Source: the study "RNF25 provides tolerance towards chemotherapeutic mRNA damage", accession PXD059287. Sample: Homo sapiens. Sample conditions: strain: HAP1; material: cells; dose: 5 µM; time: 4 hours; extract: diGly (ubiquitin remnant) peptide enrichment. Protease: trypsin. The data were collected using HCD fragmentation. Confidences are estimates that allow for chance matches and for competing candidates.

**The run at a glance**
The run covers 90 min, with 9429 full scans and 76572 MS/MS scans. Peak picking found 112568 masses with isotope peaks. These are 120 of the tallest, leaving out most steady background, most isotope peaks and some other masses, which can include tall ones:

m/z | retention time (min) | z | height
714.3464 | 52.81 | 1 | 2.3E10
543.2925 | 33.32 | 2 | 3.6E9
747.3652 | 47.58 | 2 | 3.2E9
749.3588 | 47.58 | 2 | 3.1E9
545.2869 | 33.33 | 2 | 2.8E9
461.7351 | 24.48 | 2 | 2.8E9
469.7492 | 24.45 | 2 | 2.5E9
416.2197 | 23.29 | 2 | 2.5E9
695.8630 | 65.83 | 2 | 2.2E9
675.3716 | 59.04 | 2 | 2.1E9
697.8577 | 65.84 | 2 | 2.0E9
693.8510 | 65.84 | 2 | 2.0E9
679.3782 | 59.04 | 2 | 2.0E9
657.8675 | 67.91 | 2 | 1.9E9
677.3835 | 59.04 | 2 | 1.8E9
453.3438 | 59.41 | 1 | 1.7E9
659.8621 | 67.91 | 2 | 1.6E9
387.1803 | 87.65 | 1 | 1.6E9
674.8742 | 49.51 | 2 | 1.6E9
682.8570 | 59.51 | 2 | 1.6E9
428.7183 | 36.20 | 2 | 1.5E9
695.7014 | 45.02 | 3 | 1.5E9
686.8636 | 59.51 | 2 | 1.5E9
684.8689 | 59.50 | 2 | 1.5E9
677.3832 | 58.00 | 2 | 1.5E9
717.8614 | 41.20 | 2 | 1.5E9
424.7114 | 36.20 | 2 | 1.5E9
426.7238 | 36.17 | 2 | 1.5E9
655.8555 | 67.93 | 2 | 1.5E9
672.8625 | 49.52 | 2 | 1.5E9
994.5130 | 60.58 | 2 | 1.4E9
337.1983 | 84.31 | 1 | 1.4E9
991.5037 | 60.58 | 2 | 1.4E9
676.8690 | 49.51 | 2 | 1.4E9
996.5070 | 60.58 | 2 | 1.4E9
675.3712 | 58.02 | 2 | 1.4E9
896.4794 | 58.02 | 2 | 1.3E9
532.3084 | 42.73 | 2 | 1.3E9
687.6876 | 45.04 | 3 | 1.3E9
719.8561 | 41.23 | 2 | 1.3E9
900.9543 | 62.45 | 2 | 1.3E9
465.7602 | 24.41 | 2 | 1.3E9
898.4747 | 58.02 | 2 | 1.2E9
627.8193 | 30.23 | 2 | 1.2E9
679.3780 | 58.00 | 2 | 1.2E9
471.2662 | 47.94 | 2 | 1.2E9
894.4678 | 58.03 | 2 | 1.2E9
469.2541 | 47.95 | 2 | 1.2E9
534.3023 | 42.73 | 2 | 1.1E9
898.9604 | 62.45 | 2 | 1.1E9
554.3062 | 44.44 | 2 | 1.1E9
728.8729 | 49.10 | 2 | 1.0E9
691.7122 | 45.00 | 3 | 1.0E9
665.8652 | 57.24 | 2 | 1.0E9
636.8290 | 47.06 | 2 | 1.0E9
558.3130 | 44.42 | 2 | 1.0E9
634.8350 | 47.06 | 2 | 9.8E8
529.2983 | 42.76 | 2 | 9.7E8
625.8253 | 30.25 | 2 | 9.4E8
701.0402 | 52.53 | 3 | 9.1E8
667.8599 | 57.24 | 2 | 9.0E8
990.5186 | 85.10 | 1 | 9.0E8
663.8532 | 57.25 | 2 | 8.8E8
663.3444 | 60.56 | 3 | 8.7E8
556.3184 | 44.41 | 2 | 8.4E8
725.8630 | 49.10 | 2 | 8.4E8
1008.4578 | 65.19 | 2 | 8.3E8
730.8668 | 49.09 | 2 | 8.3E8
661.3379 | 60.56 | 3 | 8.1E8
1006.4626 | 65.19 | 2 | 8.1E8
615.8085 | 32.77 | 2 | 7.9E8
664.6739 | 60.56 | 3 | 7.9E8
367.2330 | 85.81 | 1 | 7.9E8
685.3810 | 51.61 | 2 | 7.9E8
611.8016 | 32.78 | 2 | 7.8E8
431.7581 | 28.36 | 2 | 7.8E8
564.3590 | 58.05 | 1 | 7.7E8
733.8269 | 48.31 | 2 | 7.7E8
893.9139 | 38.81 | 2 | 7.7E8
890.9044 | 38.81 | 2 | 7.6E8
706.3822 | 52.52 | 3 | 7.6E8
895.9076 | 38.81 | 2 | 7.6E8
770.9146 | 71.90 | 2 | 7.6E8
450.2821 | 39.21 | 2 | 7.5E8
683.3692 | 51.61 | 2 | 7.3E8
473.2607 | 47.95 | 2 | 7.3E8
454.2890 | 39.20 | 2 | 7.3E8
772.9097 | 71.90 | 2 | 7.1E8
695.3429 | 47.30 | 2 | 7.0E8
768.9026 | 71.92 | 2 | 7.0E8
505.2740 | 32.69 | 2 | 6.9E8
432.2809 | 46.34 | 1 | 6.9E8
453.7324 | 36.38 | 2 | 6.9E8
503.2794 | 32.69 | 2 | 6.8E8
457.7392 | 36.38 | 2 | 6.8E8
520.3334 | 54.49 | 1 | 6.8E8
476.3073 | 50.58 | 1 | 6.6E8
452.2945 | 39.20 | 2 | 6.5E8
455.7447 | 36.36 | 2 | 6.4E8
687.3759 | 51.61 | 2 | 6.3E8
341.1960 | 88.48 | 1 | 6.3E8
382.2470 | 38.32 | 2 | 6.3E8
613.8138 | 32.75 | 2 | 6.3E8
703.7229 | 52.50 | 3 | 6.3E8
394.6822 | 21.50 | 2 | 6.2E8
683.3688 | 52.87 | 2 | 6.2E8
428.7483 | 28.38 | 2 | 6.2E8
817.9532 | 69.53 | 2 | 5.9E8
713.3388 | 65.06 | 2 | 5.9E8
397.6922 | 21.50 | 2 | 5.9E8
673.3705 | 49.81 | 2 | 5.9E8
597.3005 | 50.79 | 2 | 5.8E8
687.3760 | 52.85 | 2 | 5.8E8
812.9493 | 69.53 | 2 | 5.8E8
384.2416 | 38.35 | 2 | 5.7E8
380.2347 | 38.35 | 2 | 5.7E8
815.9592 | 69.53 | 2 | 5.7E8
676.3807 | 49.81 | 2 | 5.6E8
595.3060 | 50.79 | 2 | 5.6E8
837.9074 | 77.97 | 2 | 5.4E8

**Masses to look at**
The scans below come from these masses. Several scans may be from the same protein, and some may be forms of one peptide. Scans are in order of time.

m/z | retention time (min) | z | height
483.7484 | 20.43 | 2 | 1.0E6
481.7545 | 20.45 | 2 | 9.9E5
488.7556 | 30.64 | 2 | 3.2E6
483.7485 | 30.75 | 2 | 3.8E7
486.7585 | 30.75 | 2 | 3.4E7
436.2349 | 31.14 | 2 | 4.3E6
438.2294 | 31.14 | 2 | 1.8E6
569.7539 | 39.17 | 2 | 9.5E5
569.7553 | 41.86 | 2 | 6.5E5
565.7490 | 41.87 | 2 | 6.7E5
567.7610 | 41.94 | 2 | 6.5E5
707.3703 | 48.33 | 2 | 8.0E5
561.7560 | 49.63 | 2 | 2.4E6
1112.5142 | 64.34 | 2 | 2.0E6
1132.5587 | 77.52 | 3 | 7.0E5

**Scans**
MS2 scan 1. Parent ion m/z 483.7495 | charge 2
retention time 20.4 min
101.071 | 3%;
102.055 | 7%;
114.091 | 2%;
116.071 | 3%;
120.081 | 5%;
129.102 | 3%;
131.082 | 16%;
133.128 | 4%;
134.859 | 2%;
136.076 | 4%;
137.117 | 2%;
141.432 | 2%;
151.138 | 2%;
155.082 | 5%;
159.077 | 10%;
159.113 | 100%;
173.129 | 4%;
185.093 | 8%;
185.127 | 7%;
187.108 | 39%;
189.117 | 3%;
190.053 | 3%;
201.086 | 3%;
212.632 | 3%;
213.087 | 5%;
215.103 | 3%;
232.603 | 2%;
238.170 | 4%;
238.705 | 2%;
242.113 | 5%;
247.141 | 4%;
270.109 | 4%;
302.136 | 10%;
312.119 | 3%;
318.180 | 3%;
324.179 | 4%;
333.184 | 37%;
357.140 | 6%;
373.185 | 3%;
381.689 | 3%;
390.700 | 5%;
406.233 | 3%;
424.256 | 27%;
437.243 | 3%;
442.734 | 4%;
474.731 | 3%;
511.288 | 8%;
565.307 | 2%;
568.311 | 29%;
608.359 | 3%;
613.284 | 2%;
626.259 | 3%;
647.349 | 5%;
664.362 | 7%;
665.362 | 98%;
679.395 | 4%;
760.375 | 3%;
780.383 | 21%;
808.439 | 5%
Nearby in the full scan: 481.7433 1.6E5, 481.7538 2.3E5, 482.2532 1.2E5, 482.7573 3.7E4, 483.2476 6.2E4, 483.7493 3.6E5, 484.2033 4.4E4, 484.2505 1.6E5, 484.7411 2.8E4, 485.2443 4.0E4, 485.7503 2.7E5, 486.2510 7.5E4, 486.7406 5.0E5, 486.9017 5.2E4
Best match: SVDPGSPAAR(+10.01)
Probability correct: 99%
Source protein: Na(+)/H(+) exchange regulatory cofactor NHE-RF2 (NHERF2, Q15599)
Assigned peaks: 155.08 = int PG, 159.11 = a2, 185.09 = int SP, 185.13 = y1, 187.11 = b2, 213.09 = int DP, 215.10 = int VD, 242.11 = int PGS, 247.14 = y5-H2O 2+, 270.11 = int DPG, 302.14 = b3, 324.18 = y7-H2O 2+, 333.18 = y7 2+, 357.14 = int DPGS, 381.69 = y8-H2O 2+, 390.70 = y8 2+, 424.26 = y4, 511.29 = y5, 568.31 = y6, 647.35 = y7-H2O, 665.36 = y7, 780.38 = y8

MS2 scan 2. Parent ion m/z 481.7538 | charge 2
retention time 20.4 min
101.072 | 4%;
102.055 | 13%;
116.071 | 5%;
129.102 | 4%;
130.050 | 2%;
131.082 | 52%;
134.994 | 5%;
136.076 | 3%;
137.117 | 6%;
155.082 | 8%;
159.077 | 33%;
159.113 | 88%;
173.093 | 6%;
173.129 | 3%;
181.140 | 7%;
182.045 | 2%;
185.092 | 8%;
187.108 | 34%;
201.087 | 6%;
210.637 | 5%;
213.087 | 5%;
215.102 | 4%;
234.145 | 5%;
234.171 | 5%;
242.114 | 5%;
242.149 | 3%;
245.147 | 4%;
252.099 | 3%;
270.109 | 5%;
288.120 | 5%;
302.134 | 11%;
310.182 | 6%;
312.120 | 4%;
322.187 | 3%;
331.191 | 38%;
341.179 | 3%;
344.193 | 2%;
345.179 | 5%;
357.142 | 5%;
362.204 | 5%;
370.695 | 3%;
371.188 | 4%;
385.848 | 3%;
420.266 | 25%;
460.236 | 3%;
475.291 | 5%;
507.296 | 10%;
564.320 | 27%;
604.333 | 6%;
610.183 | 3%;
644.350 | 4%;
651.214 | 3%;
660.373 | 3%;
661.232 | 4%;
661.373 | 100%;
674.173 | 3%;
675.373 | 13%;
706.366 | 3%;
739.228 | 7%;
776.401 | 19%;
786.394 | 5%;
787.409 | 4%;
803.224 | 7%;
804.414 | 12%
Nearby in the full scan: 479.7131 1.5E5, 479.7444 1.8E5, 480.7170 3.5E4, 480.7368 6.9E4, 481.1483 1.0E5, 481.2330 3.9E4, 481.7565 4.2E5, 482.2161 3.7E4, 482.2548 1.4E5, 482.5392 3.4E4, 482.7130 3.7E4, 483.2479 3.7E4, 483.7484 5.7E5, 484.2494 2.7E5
Relative to scan 1, this peptide measures about 3.99 Da lighter. The peaks in common include that scan's b2 and b3. Shifted by that mass: scan 1's y1 to 181.14, y4 to 420.27, y5 to 507.30, y6 to 564.32, y7 to 661.37.
Best match: SVDPGSPAAR(+6.02)
Probability correct: 99%
Source protein: Na(+)/H(+) exchange regulatory cofactor NHE-RF2 (NHERF2, Q15599)
Assigned peaks: 155.08 = int PG, 159.11 = a2, 181.14 = y1, 185.09 = int SP, 187.11 = b2, 213.09 = int DP, 215.10 = int VD, 242.11 = int PGS, 245.15 = y5-H2O 2+, 270.11 = int DPG, 302.13 = b3, 322.19 = y7-H2O 2+, 331.19 = y7 2+, 357.14 = int DPGS, 420.27 = y4, 507.30 = y5, 564.32 = y6, 644.35 = y7-NH3, 661.37 = y7, 776.40 = y8

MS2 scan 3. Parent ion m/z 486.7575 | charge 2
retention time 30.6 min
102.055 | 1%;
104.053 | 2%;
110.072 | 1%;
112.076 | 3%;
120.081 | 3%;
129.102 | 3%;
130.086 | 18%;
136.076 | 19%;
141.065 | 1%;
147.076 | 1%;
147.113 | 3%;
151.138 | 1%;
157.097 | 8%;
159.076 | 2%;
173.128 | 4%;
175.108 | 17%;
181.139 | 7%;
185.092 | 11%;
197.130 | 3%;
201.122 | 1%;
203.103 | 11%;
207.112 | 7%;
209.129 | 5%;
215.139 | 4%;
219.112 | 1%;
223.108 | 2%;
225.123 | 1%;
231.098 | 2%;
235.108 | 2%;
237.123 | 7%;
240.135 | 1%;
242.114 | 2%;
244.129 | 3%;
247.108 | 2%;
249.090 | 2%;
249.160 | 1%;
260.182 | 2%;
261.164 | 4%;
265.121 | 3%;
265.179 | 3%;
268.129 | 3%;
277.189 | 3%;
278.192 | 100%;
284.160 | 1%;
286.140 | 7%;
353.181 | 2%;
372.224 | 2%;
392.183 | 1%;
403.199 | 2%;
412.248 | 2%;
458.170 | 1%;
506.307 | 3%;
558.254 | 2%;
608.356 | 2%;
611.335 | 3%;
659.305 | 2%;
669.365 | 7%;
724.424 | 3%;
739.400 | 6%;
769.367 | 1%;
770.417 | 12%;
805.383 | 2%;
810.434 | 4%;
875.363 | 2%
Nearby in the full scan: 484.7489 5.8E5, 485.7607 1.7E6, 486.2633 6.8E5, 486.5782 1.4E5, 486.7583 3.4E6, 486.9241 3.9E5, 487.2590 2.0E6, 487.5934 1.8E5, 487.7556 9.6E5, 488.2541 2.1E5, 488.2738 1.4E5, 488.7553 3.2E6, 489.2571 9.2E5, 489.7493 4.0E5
Best match: TTTYIDPR(+6.02)
Probability correct: 99%
Source protein: E3 ubiquitin-protein ligase Itchy homolog (ITCH, Q96J02)
Assigned peaks: 136.08 = imm. Y, 175.11 = a2, 181.14 = y1, 185.09 = b2-H2O, 203.10 = b2, 237.12 = int TY-CO, 247.11 = int TY-H2O, 260.18 = y2-H2O, 261.16 = y2-NH3, 265.12 = int TY, 278.19 = y2, 286.14 = b3-H2O, 392.18 = int YID, 506.31 = y4, 669.37 = y5, 770.42 = y6

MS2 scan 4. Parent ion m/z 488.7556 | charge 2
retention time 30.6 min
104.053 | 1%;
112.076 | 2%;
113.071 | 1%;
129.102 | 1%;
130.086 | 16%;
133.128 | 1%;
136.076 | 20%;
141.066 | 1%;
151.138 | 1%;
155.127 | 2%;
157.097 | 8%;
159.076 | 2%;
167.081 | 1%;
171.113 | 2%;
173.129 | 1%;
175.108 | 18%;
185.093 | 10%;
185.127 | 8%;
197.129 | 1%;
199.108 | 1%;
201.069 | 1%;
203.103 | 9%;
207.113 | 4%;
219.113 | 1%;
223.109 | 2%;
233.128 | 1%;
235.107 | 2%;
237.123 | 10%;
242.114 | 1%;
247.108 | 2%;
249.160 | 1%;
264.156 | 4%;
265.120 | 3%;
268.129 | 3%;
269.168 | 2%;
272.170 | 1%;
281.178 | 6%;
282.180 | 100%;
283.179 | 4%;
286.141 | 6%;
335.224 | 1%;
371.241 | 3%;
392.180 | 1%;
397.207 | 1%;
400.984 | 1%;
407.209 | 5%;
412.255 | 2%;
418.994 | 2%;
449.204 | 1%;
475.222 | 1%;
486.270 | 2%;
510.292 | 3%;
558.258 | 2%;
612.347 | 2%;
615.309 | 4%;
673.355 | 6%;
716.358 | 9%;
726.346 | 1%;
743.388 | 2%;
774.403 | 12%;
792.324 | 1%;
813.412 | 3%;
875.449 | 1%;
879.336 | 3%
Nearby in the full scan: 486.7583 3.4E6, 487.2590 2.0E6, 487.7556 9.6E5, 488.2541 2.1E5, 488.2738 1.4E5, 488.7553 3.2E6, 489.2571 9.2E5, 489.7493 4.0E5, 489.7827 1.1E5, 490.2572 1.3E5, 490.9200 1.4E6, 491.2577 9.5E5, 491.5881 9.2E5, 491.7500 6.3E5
Relative to scan 3, this peptide measures about 4.00 Da heavier. The peaks in common include scan 3's b2. Moved by the same mass: that scan's y2 to 282.18, y4 to 510.29, y5 to 673.36, y6 to 774.40.
Best match: TTTYIDPR(+10.01)
Probability correct: 99%
Source protein: E3 ubiquitin-protein ligase Itchy homolog (ITCH, Q96J02)
Assigned peaks: 136.08 = imm. Y, 175.11 = a2, 185.09 = b2-H2O, 185.13 = y1, 203.10 = b2, 237.12 = int TY-CO, 247.11 = int TY-H2O, 265.12 = int TY, 282.18 = y2, 286.14 = b3-H2O, 392.18 = int YID, 397.21 = y3, 449.20 = b4-H2O, 510.29 = y4, 673.36 = y5, 774.40 = y6, 875.45 = y7

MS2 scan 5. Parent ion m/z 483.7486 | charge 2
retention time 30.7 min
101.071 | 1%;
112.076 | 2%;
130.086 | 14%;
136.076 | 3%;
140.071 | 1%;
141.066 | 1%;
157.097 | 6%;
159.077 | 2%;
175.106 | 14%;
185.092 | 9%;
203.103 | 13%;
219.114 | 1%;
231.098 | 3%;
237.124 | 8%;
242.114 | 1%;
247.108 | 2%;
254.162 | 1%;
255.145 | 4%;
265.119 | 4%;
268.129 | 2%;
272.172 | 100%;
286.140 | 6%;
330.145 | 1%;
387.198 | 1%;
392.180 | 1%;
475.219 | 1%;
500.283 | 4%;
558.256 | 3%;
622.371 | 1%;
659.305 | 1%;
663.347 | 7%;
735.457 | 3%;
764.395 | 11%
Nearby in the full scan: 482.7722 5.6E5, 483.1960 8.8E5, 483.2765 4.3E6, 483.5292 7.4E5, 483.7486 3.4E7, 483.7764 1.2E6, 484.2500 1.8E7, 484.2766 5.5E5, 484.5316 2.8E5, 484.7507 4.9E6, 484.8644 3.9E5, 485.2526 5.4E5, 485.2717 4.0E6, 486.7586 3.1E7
Relative to scan 3, the neutral mass is about 6.02 Da lighter. Recurring here: scan 3's b2. Moved by the same mass: that scan's y2 to 272.17, y4 to 500.28, y5 to 663.35, y6 to 764.40.
Best match: TTTYIDPR
Probability correct: 99%
Source protein: E3 ubiquitin-protein ligase Itchy homolog (ITCH, Q96J02)
Assigned peaks: 136.08 = imm. Y, 175.11 = a2, 185.09 = b2-H2O, 203.10 = b2, 237.12 = int TY-CO, 247.11 = int TY-H2O, 254.16 = y2-H2O, 255.15 = y2-NH3, 265.12 = int TY, 272.17 = y2, 286.14 = b3-H2O, 387.20 = y3, 392.18 = int YID, 500.28 = y4, 663.35 = y5, 764.40 = y6

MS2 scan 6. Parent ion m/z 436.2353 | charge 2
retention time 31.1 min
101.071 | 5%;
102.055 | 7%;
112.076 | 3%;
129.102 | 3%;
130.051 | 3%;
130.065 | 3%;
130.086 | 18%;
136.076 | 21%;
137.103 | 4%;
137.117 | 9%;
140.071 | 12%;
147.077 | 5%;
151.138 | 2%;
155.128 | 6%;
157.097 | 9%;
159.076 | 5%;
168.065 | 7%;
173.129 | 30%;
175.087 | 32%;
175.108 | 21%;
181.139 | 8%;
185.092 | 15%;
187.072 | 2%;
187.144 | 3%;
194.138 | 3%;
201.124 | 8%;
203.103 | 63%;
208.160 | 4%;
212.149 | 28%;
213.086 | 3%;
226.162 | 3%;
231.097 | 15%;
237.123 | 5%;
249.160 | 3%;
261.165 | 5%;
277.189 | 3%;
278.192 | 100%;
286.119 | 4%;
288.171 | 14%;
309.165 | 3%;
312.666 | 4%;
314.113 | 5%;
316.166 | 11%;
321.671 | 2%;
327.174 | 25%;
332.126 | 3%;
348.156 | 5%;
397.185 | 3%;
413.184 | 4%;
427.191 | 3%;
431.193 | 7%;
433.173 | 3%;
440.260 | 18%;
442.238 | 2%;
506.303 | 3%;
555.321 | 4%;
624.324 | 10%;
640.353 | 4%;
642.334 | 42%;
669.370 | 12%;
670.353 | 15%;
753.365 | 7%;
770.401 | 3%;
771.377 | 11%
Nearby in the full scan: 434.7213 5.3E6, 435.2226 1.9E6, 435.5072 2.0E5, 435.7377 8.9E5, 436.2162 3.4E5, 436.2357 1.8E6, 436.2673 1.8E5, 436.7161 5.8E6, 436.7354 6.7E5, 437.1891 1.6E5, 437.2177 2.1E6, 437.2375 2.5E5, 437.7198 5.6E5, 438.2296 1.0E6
Against scan 3, this peptide measures about 101.04 Da lighter. The peaks in common include that scan's b2, y1, y2, y4 and y5.
Best match: TTYIDPR(+6.02)
Probability correct: 90%
Competing matches: TTYLDPR(+6.02), probability 5%
Source protein: E3 ubiquitin-protein ligase Itchy homolog (ITCH, Q96J02) (or a close relative)
Assigned peaks under the best match: 136.08 = imm. Y, 175.11 = a2, 181.14 = y1, 185.09 = b2-H2O, 203.10 = b2, 261.17 = y2-NH3, 278.19 = y2, 348.16 = b3-H2O, 506.30 = y4, 669.37 = y5

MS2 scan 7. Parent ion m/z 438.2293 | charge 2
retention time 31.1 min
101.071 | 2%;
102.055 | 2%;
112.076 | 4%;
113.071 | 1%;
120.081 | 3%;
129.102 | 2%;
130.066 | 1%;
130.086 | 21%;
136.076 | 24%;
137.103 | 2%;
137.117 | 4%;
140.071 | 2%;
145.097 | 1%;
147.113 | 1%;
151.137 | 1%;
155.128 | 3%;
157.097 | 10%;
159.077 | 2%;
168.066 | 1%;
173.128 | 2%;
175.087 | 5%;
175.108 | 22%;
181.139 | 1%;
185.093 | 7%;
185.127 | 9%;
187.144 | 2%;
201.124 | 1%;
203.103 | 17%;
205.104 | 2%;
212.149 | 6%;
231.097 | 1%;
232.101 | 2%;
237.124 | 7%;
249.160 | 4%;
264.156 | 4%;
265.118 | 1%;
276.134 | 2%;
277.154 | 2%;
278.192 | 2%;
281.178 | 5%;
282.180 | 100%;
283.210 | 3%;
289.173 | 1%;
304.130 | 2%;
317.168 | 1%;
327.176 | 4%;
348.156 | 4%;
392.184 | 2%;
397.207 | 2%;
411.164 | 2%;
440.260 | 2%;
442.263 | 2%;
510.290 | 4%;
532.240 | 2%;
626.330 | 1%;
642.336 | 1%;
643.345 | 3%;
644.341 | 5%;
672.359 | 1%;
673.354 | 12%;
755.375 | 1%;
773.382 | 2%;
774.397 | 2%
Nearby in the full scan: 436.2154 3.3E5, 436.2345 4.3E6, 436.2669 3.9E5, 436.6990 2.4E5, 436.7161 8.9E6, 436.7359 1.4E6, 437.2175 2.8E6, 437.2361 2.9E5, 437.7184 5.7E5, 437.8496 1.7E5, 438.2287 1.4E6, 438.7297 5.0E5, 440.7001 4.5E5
Relative to scan 4, this peptide measures about 101.05 Da lighter. Shared peaks include that scan's b2, y1, y2, y3, y4, y5 and y6.
Best match: TTYIDPR(+10.01)
Probability correct: 90%
Competing matches: TTYLDPR(+10.01), probability 5%
Source protein: E3 ubiquitin-protein ligase Itchy homolog (ITCH, Q96J02) (or a close relative)
Assigned peaks under the best match: 136.08 = imm. Y, 175.11 = a2, 185.09 = b2-H2O, 185.13 = y1, 203.10 = b2, 237.12 = int TY-CO, 249.16 = int YI-CO, 265.12 = int TY, 277.15 = int YI, 282.18 = y2, 348.16 = b3-H2O, 392.18 = int YID, 397.21 = y3, 510.29 = y4, 673.35 = y5, 774.40 = y6

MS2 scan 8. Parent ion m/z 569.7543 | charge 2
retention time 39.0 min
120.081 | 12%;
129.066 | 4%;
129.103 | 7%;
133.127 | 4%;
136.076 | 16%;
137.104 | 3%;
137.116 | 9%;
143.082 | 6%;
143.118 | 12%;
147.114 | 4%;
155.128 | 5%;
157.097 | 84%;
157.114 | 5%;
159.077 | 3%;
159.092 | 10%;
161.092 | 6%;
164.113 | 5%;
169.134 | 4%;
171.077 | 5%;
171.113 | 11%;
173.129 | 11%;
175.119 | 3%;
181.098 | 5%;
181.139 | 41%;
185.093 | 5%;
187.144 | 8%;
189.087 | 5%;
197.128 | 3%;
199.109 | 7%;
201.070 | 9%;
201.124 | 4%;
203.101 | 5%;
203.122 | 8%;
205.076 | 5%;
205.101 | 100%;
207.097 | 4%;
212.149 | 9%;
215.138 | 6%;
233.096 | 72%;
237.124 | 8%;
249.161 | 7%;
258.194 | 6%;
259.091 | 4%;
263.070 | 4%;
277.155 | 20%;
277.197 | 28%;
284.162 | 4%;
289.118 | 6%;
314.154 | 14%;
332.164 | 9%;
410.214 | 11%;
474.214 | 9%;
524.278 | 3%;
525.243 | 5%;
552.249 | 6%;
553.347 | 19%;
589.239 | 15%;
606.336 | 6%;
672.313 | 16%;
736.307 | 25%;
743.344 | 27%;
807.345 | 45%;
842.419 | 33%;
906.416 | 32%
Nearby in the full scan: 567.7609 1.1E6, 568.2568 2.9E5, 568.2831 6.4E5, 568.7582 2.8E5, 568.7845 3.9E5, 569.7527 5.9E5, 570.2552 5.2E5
Best match: TMVAFDM(+15.99)DGK(+8.01)
Probability correct: 99%
Source protein: N-alpha-acetyltransferase 35, NatC auxiliary subunit (NAA35, Q5VZE5)
Assigned peaks: 120.08 = imm. F, 137.12 = y1-H2O, 155.13 = y1, 205.10 = a2, 212.15 = y2, 233.10 = b2, 314.15 = b3-H2O, 332.16 = b3, 410.21 = y4-CH4SO, 474.21 = y4, 525.24 = y5-CH4SO, 589.24 = y5, 672.31 = y6-CH4SO, 736.31 = y6, 743.34 = y7-CH4SO, 807.35 = y7, 842.42 = y8-CH4SO, 906.42 = y8

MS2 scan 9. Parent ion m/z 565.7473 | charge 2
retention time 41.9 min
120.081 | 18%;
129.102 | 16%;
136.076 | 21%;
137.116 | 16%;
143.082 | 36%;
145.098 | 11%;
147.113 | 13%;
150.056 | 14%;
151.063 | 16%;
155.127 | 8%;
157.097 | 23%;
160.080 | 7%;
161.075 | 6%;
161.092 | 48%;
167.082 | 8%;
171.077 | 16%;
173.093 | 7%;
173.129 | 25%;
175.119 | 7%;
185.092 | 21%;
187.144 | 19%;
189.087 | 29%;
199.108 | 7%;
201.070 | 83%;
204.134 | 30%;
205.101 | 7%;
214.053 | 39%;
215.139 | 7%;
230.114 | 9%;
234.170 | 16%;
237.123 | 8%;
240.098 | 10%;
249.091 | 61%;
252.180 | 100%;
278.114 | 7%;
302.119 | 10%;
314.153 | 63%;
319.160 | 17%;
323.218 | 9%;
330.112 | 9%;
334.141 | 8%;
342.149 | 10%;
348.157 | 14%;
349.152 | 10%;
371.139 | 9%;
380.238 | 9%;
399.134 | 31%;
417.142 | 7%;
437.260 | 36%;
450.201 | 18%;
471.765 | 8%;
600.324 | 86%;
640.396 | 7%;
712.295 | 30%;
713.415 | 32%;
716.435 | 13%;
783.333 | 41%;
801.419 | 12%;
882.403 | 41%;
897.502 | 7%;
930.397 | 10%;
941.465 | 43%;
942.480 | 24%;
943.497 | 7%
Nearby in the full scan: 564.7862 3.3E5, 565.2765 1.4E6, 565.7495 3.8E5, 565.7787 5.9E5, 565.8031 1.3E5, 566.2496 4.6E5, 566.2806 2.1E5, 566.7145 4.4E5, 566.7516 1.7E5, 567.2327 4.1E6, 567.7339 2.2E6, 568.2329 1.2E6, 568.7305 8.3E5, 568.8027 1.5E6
Best match: TM(+15.99)VAFDMDGK
Probability correct: 99%
Source protein: N-alpha-acetyltransferase 35, NatC auxiliary subunit (NAA35, Q5VZE5)
Assigned peaks: 120.08 = imm. F, 129.10 = y1-H2O, 147.11 = y1, 185.09 = b2-CH4SO, 204.13 = y2, 249.09 = b2, 319.16 = y3, 334.14 = int AFD, 348.16 = b3, 450.20 = y4, 712.30 = y6, 783.33 = y7, 882.40 = y8

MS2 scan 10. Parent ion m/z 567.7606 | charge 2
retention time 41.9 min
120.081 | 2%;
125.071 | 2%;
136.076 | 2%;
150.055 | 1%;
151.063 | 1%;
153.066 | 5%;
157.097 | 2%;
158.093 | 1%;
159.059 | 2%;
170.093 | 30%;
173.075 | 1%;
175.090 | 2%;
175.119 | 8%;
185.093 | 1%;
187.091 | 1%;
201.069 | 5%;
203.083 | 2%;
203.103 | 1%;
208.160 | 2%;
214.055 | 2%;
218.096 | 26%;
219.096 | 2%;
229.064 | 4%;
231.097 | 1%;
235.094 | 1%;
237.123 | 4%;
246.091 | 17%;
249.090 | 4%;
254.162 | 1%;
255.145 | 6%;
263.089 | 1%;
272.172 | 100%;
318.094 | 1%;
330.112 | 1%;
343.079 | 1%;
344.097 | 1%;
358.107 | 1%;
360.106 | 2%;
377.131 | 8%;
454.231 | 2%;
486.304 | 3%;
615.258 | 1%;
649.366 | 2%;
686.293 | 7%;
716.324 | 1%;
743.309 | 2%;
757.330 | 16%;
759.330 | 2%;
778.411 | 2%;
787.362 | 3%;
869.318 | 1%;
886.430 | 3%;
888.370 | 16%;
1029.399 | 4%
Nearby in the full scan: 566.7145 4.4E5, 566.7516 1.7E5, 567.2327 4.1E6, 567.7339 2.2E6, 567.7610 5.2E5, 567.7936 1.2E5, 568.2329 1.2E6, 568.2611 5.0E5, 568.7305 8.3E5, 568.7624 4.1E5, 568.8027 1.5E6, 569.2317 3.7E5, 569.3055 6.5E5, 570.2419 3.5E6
Relative to scan 9, this peptide measures about 4.03 Da heavier. Recurring here: that scan's b2. Shifted by that mass: scan 9's y2 to 208.16, y4 to 454.23, y6 to 716.32, y7 to 787.36, y8 to 886.43.
Best match: TM(+15.99)VAFDMDGK(+4.03)
Probability correct: 70%
Source protein: N-alpha-acetyltransferase 35, NatC auxiliary subunit (NAA35, Q5VZE5), if the peptide is right
Assigned peaks: 120.08 = imm. F, 185.09 = b2-CH4SO, 208.16 = y2, 249.09 = b2, 454.23 = y4, 716.32 = y6, 787.36 = y7, 886.43 = y8

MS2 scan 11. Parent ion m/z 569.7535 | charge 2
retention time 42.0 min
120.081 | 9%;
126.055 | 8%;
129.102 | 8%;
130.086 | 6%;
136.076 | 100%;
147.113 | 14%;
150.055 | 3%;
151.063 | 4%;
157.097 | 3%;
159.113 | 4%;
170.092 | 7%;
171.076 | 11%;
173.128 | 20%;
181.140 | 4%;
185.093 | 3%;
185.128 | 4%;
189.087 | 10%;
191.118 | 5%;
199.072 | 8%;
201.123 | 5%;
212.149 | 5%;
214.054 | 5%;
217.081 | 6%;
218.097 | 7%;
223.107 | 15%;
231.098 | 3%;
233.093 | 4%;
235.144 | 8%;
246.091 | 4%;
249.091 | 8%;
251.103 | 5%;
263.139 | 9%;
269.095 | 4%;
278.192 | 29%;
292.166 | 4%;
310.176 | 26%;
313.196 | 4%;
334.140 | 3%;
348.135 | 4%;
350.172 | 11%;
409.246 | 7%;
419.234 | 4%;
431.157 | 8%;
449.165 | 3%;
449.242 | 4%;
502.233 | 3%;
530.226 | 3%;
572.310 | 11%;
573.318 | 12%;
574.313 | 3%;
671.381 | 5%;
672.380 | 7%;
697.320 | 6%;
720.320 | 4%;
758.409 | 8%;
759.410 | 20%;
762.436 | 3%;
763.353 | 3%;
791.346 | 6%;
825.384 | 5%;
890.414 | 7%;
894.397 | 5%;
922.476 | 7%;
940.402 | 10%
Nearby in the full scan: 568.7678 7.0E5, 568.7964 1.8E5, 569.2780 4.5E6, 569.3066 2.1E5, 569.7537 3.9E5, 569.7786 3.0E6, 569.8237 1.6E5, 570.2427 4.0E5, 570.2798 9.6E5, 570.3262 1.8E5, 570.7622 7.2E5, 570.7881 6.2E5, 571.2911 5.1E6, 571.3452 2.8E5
Best match: TM(+15.99)VAFDMDGK(+8.01)
Probability correct: 35%
Source protein: N-alpha-acetyltransferase 35, NatC auxiliary subunit (NAA35, Q5VZE5), if the peptide is right
Assigned peaks: 120.08 = imm. F, 185.09 = b2-CH4SO, 212.15 = y2, 249.09 = b2, 720.32 = y6, 791.35 = y7, 890.41 = y8

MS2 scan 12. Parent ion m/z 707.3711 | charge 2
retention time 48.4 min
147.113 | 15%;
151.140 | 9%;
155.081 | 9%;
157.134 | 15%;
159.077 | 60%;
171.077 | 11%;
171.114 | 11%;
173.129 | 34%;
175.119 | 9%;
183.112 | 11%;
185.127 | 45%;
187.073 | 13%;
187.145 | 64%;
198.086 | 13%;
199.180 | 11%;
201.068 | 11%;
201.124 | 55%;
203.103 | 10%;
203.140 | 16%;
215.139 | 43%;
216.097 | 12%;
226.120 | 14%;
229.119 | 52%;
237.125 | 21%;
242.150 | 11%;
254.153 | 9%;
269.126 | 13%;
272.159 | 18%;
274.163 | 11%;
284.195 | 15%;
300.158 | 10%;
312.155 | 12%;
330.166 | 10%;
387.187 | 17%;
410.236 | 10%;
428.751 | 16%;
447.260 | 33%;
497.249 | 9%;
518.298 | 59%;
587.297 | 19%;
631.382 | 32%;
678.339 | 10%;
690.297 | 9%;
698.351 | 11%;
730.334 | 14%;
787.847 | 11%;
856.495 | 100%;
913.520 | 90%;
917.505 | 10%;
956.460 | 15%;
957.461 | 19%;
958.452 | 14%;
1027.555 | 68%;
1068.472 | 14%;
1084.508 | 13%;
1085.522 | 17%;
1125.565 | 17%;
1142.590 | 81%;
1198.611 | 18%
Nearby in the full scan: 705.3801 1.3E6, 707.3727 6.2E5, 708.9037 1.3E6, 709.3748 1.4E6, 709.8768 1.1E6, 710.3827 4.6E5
Best match: SALDNGPQIAYVR(+10.01)
Probability correct: 99%
Source protein: E3 ubiquitin-protein ligase Itchy homolog (ITCH, Q96J02)
Assigned peaks: 155.08 = int GP, 159.08 = b2, 185.13 = y1, 201.12 = int LD-CO, 226.12 = int PQ, 229.12 = int LD, 242.15 = int QI, 254.15 = b3-H2O, 269.13 = int NGP, 272.16 = b3, 284.20 = y2, 300.16 = int ALD, 387.19 = b4, 428.75 = y7 2+, 447.26 = y3, 518.30 = y4, 631.38 = y5, 856.50 = y7, 913.52 = y8, 1027.56 = y9, 1125.57 = y10-NH3, 1142.59 = y10

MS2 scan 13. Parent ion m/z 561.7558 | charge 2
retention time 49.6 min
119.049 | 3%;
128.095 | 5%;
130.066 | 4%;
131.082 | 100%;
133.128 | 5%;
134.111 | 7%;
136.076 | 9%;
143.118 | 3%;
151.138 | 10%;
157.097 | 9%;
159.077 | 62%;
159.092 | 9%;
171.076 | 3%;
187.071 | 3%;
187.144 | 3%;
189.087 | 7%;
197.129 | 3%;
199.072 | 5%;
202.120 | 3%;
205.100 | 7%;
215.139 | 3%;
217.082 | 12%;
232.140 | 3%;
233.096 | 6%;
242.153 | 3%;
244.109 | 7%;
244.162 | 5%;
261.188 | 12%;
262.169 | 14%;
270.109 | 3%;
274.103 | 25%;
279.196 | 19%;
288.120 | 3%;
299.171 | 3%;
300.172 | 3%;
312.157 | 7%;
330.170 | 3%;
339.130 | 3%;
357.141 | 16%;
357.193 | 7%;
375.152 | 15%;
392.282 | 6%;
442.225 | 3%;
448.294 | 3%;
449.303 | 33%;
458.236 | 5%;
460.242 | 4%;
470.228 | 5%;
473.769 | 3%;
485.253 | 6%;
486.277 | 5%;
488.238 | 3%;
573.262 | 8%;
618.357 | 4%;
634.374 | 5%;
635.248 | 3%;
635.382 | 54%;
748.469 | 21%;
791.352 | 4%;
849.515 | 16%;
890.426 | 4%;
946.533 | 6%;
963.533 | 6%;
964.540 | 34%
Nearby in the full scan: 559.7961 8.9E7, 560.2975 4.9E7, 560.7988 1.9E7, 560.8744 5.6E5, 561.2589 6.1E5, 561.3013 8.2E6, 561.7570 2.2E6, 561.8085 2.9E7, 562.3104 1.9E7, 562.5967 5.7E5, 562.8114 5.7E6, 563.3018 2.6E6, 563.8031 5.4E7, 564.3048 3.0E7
Best match: unidentified

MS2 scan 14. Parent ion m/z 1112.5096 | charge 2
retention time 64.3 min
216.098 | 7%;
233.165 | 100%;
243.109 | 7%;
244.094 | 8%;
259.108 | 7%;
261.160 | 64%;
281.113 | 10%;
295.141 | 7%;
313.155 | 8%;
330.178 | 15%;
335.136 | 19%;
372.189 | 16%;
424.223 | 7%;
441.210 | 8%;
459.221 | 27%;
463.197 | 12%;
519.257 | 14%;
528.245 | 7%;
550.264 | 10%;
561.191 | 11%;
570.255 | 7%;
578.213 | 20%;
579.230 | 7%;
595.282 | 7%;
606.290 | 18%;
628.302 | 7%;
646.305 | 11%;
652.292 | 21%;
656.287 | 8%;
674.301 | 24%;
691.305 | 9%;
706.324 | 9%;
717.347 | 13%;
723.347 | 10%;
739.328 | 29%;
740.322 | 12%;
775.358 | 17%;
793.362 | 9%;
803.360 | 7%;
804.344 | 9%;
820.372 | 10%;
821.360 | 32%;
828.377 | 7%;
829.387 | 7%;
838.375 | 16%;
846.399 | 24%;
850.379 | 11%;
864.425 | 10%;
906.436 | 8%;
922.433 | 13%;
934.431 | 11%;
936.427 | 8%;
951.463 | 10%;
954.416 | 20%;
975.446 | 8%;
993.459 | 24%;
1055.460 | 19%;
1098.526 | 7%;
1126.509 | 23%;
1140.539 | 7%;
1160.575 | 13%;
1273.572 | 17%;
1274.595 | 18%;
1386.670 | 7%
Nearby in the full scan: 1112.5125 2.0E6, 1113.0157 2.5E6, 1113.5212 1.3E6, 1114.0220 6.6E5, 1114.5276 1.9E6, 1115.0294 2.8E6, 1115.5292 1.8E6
Best match: FIYGNQDLFATSQSK(+114.04)EFD
Probability correct: 99%
Source protein: E3 ubiquitin-protein ligase Itchy homolog (ITCH, Q96J02)
Assigned peaks: 216.10 = int SQ, 233.17 = a2, 243.11 = int NQ, 244.09 = int QD, 261.16 = b2, 281.11 = y2, 330.18 = int SK(+114.04), 335.14 = int YGN, 372.19 = int K(+114.04)E, 424.22 = b3, 441.21 = int SK(+114.04)E-H2O, 459.22 = int SK(+114.04)E, 463.20 = int YGNQ, 519.26 = int K(+114.04)EF, 595.28 = b5, 606.29 = int SK(+114.04)EF, 652.29 = y4, 706.32 = b6-NH3, 723.35 = b6, 739.33 = y5, 820.37 = b7-H2O, 838.38 = b7, 934.43 = b8-NH3, 951.46 = b8, 954.42 = y7, 1055.46 = y8, 1098.53 = b9, 1126.51 = y9, 1273.57 = y10, 1386.67 = y11

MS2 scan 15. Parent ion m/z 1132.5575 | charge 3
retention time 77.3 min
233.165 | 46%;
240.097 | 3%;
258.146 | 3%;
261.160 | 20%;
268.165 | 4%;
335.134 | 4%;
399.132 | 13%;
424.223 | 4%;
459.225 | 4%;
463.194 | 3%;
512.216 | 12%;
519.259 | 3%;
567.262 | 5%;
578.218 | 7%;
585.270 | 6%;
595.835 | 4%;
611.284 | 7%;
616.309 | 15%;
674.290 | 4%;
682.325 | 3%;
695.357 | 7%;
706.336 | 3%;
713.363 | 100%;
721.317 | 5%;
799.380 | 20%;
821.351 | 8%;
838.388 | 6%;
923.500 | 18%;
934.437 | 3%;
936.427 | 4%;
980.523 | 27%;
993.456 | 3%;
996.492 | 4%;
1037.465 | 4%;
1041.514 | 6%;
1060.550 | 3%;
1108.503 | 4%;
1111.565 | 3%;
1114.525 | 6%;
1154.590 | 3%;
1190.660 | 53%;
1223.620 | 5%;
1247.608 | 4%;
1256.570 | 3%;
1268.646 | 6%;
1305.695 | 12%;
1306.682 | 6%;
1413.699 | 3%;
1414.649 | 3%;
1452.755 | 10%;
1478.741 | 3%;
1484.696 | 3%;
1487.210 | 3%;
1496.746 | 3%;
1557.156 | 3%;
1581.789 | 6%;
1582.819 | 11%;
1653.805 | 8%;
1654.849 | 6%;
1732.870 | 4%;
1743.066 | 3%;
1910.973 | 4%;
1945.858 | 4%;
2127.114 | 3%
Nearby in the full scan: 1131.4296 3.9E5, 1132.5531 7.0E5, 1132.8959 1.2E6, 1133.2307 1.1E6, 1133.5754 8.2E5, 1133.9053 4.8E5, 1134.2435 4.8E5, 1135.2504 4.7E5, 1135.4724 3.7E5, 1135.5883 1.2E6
Compared with scan 14, this peptide measures about 1171.65 Da heavier. Shared peaks include that scan's b2 and b3. Moved by the same mass: that scan's y2 to 1452.76 (y13 here), y5 to 1910.97 (y16 here).
Best match: FIYGNQDLFATSQSK(+114.04)EFDPLGPLPPGWEK
Probability correct: 90%
Source protein: E3 ubiquitin-protein ligase Itchy homolog (ITCH, Q96J02)
Assigned peaks: 233.17 = a2, 258.15 = y2-H2O, 261.16 = b2, 268.17 = int PLG, 335.13 = int YGN, 424.22 = b3, 463.19 = int YGNQ, 519.26 = y4, 595.84 = y11 2+, 616.31 = y5, 695.36 = y6-H2O, 713.36 = y6, 821.35 = b7-NH3, 923.50 = y8, 934.44 = b8-NH3, 980.52 = y9, 1190.66 = y11, 1305.70 = y12, 1452.76 = y13, 1581.79 = y14, 1910.97 = y16

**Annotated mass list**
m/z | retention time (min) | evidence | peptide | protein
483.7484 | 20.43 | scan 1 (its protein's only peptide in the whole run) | SVDPGSPAAR(+10.01) | NHERF2 (rests on one peptide)
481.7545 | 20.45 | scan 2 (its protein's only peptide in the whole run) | SVDPGSPAAR(+6.02) | NHERF2 (rests on one peptide)
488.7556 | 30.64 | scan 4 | TTTYIDPR(+10.01) | ITCH
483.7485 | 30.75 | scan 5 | TTTYIDPR | ITCH
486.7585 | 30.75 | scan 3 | TTTYIDPR(+6.02) | ITCH
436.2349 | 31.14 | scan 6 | TTYIDPR(+6.02) | ITCH (or a close relative)
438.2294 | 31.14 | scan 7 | TTYIDPR(+10.01) | ITCH (or a close relative)
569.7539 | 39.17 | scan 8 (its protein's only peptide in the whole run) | TMVAFDM(+15.99)DGK(+8.01) | NAA35 (rests on one peptide)
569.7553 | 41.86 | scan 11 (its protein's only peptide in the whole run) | TM(+15.99)VAFDMDGK(+8.01) (only a guess) | NAA35, if the peptide is right (rests on one peptide)
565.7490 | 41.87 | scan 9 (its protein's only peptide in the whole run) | TM(+15.99)VAFDMDGK | NAA35 (rests on one peptide)
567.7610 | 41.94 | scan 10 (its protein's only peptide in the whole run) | TM(+15.99)VAFDMDGK(+4.03) (uncertain) | NAA35, if the peptide is right (rests on one peptide)
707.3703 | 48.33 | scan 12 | SALDNGPQIAYVR(+10.01) | ITCH
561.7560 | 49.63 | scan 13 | unassigned | -
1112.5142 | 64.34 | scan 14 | FIYGNQDLFATSQSK(+114.04)EFD | ITCH
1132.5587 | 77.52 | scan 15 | FIYGNQDLFATSQSK(+114.04)EFDPLGPLPPGWEK | ITCH

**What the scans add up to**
- Scans 3, 4, 5, 6, 7, 12, 14 and 15: 5 peptides of E3 ubiquitin-protein ligase Itchy homolog (ITCH, Q96J02). These scans cover residues 418-446, 503-510 and 514-526 of its 903 residues. 1 of the peptides could also come from a close relative.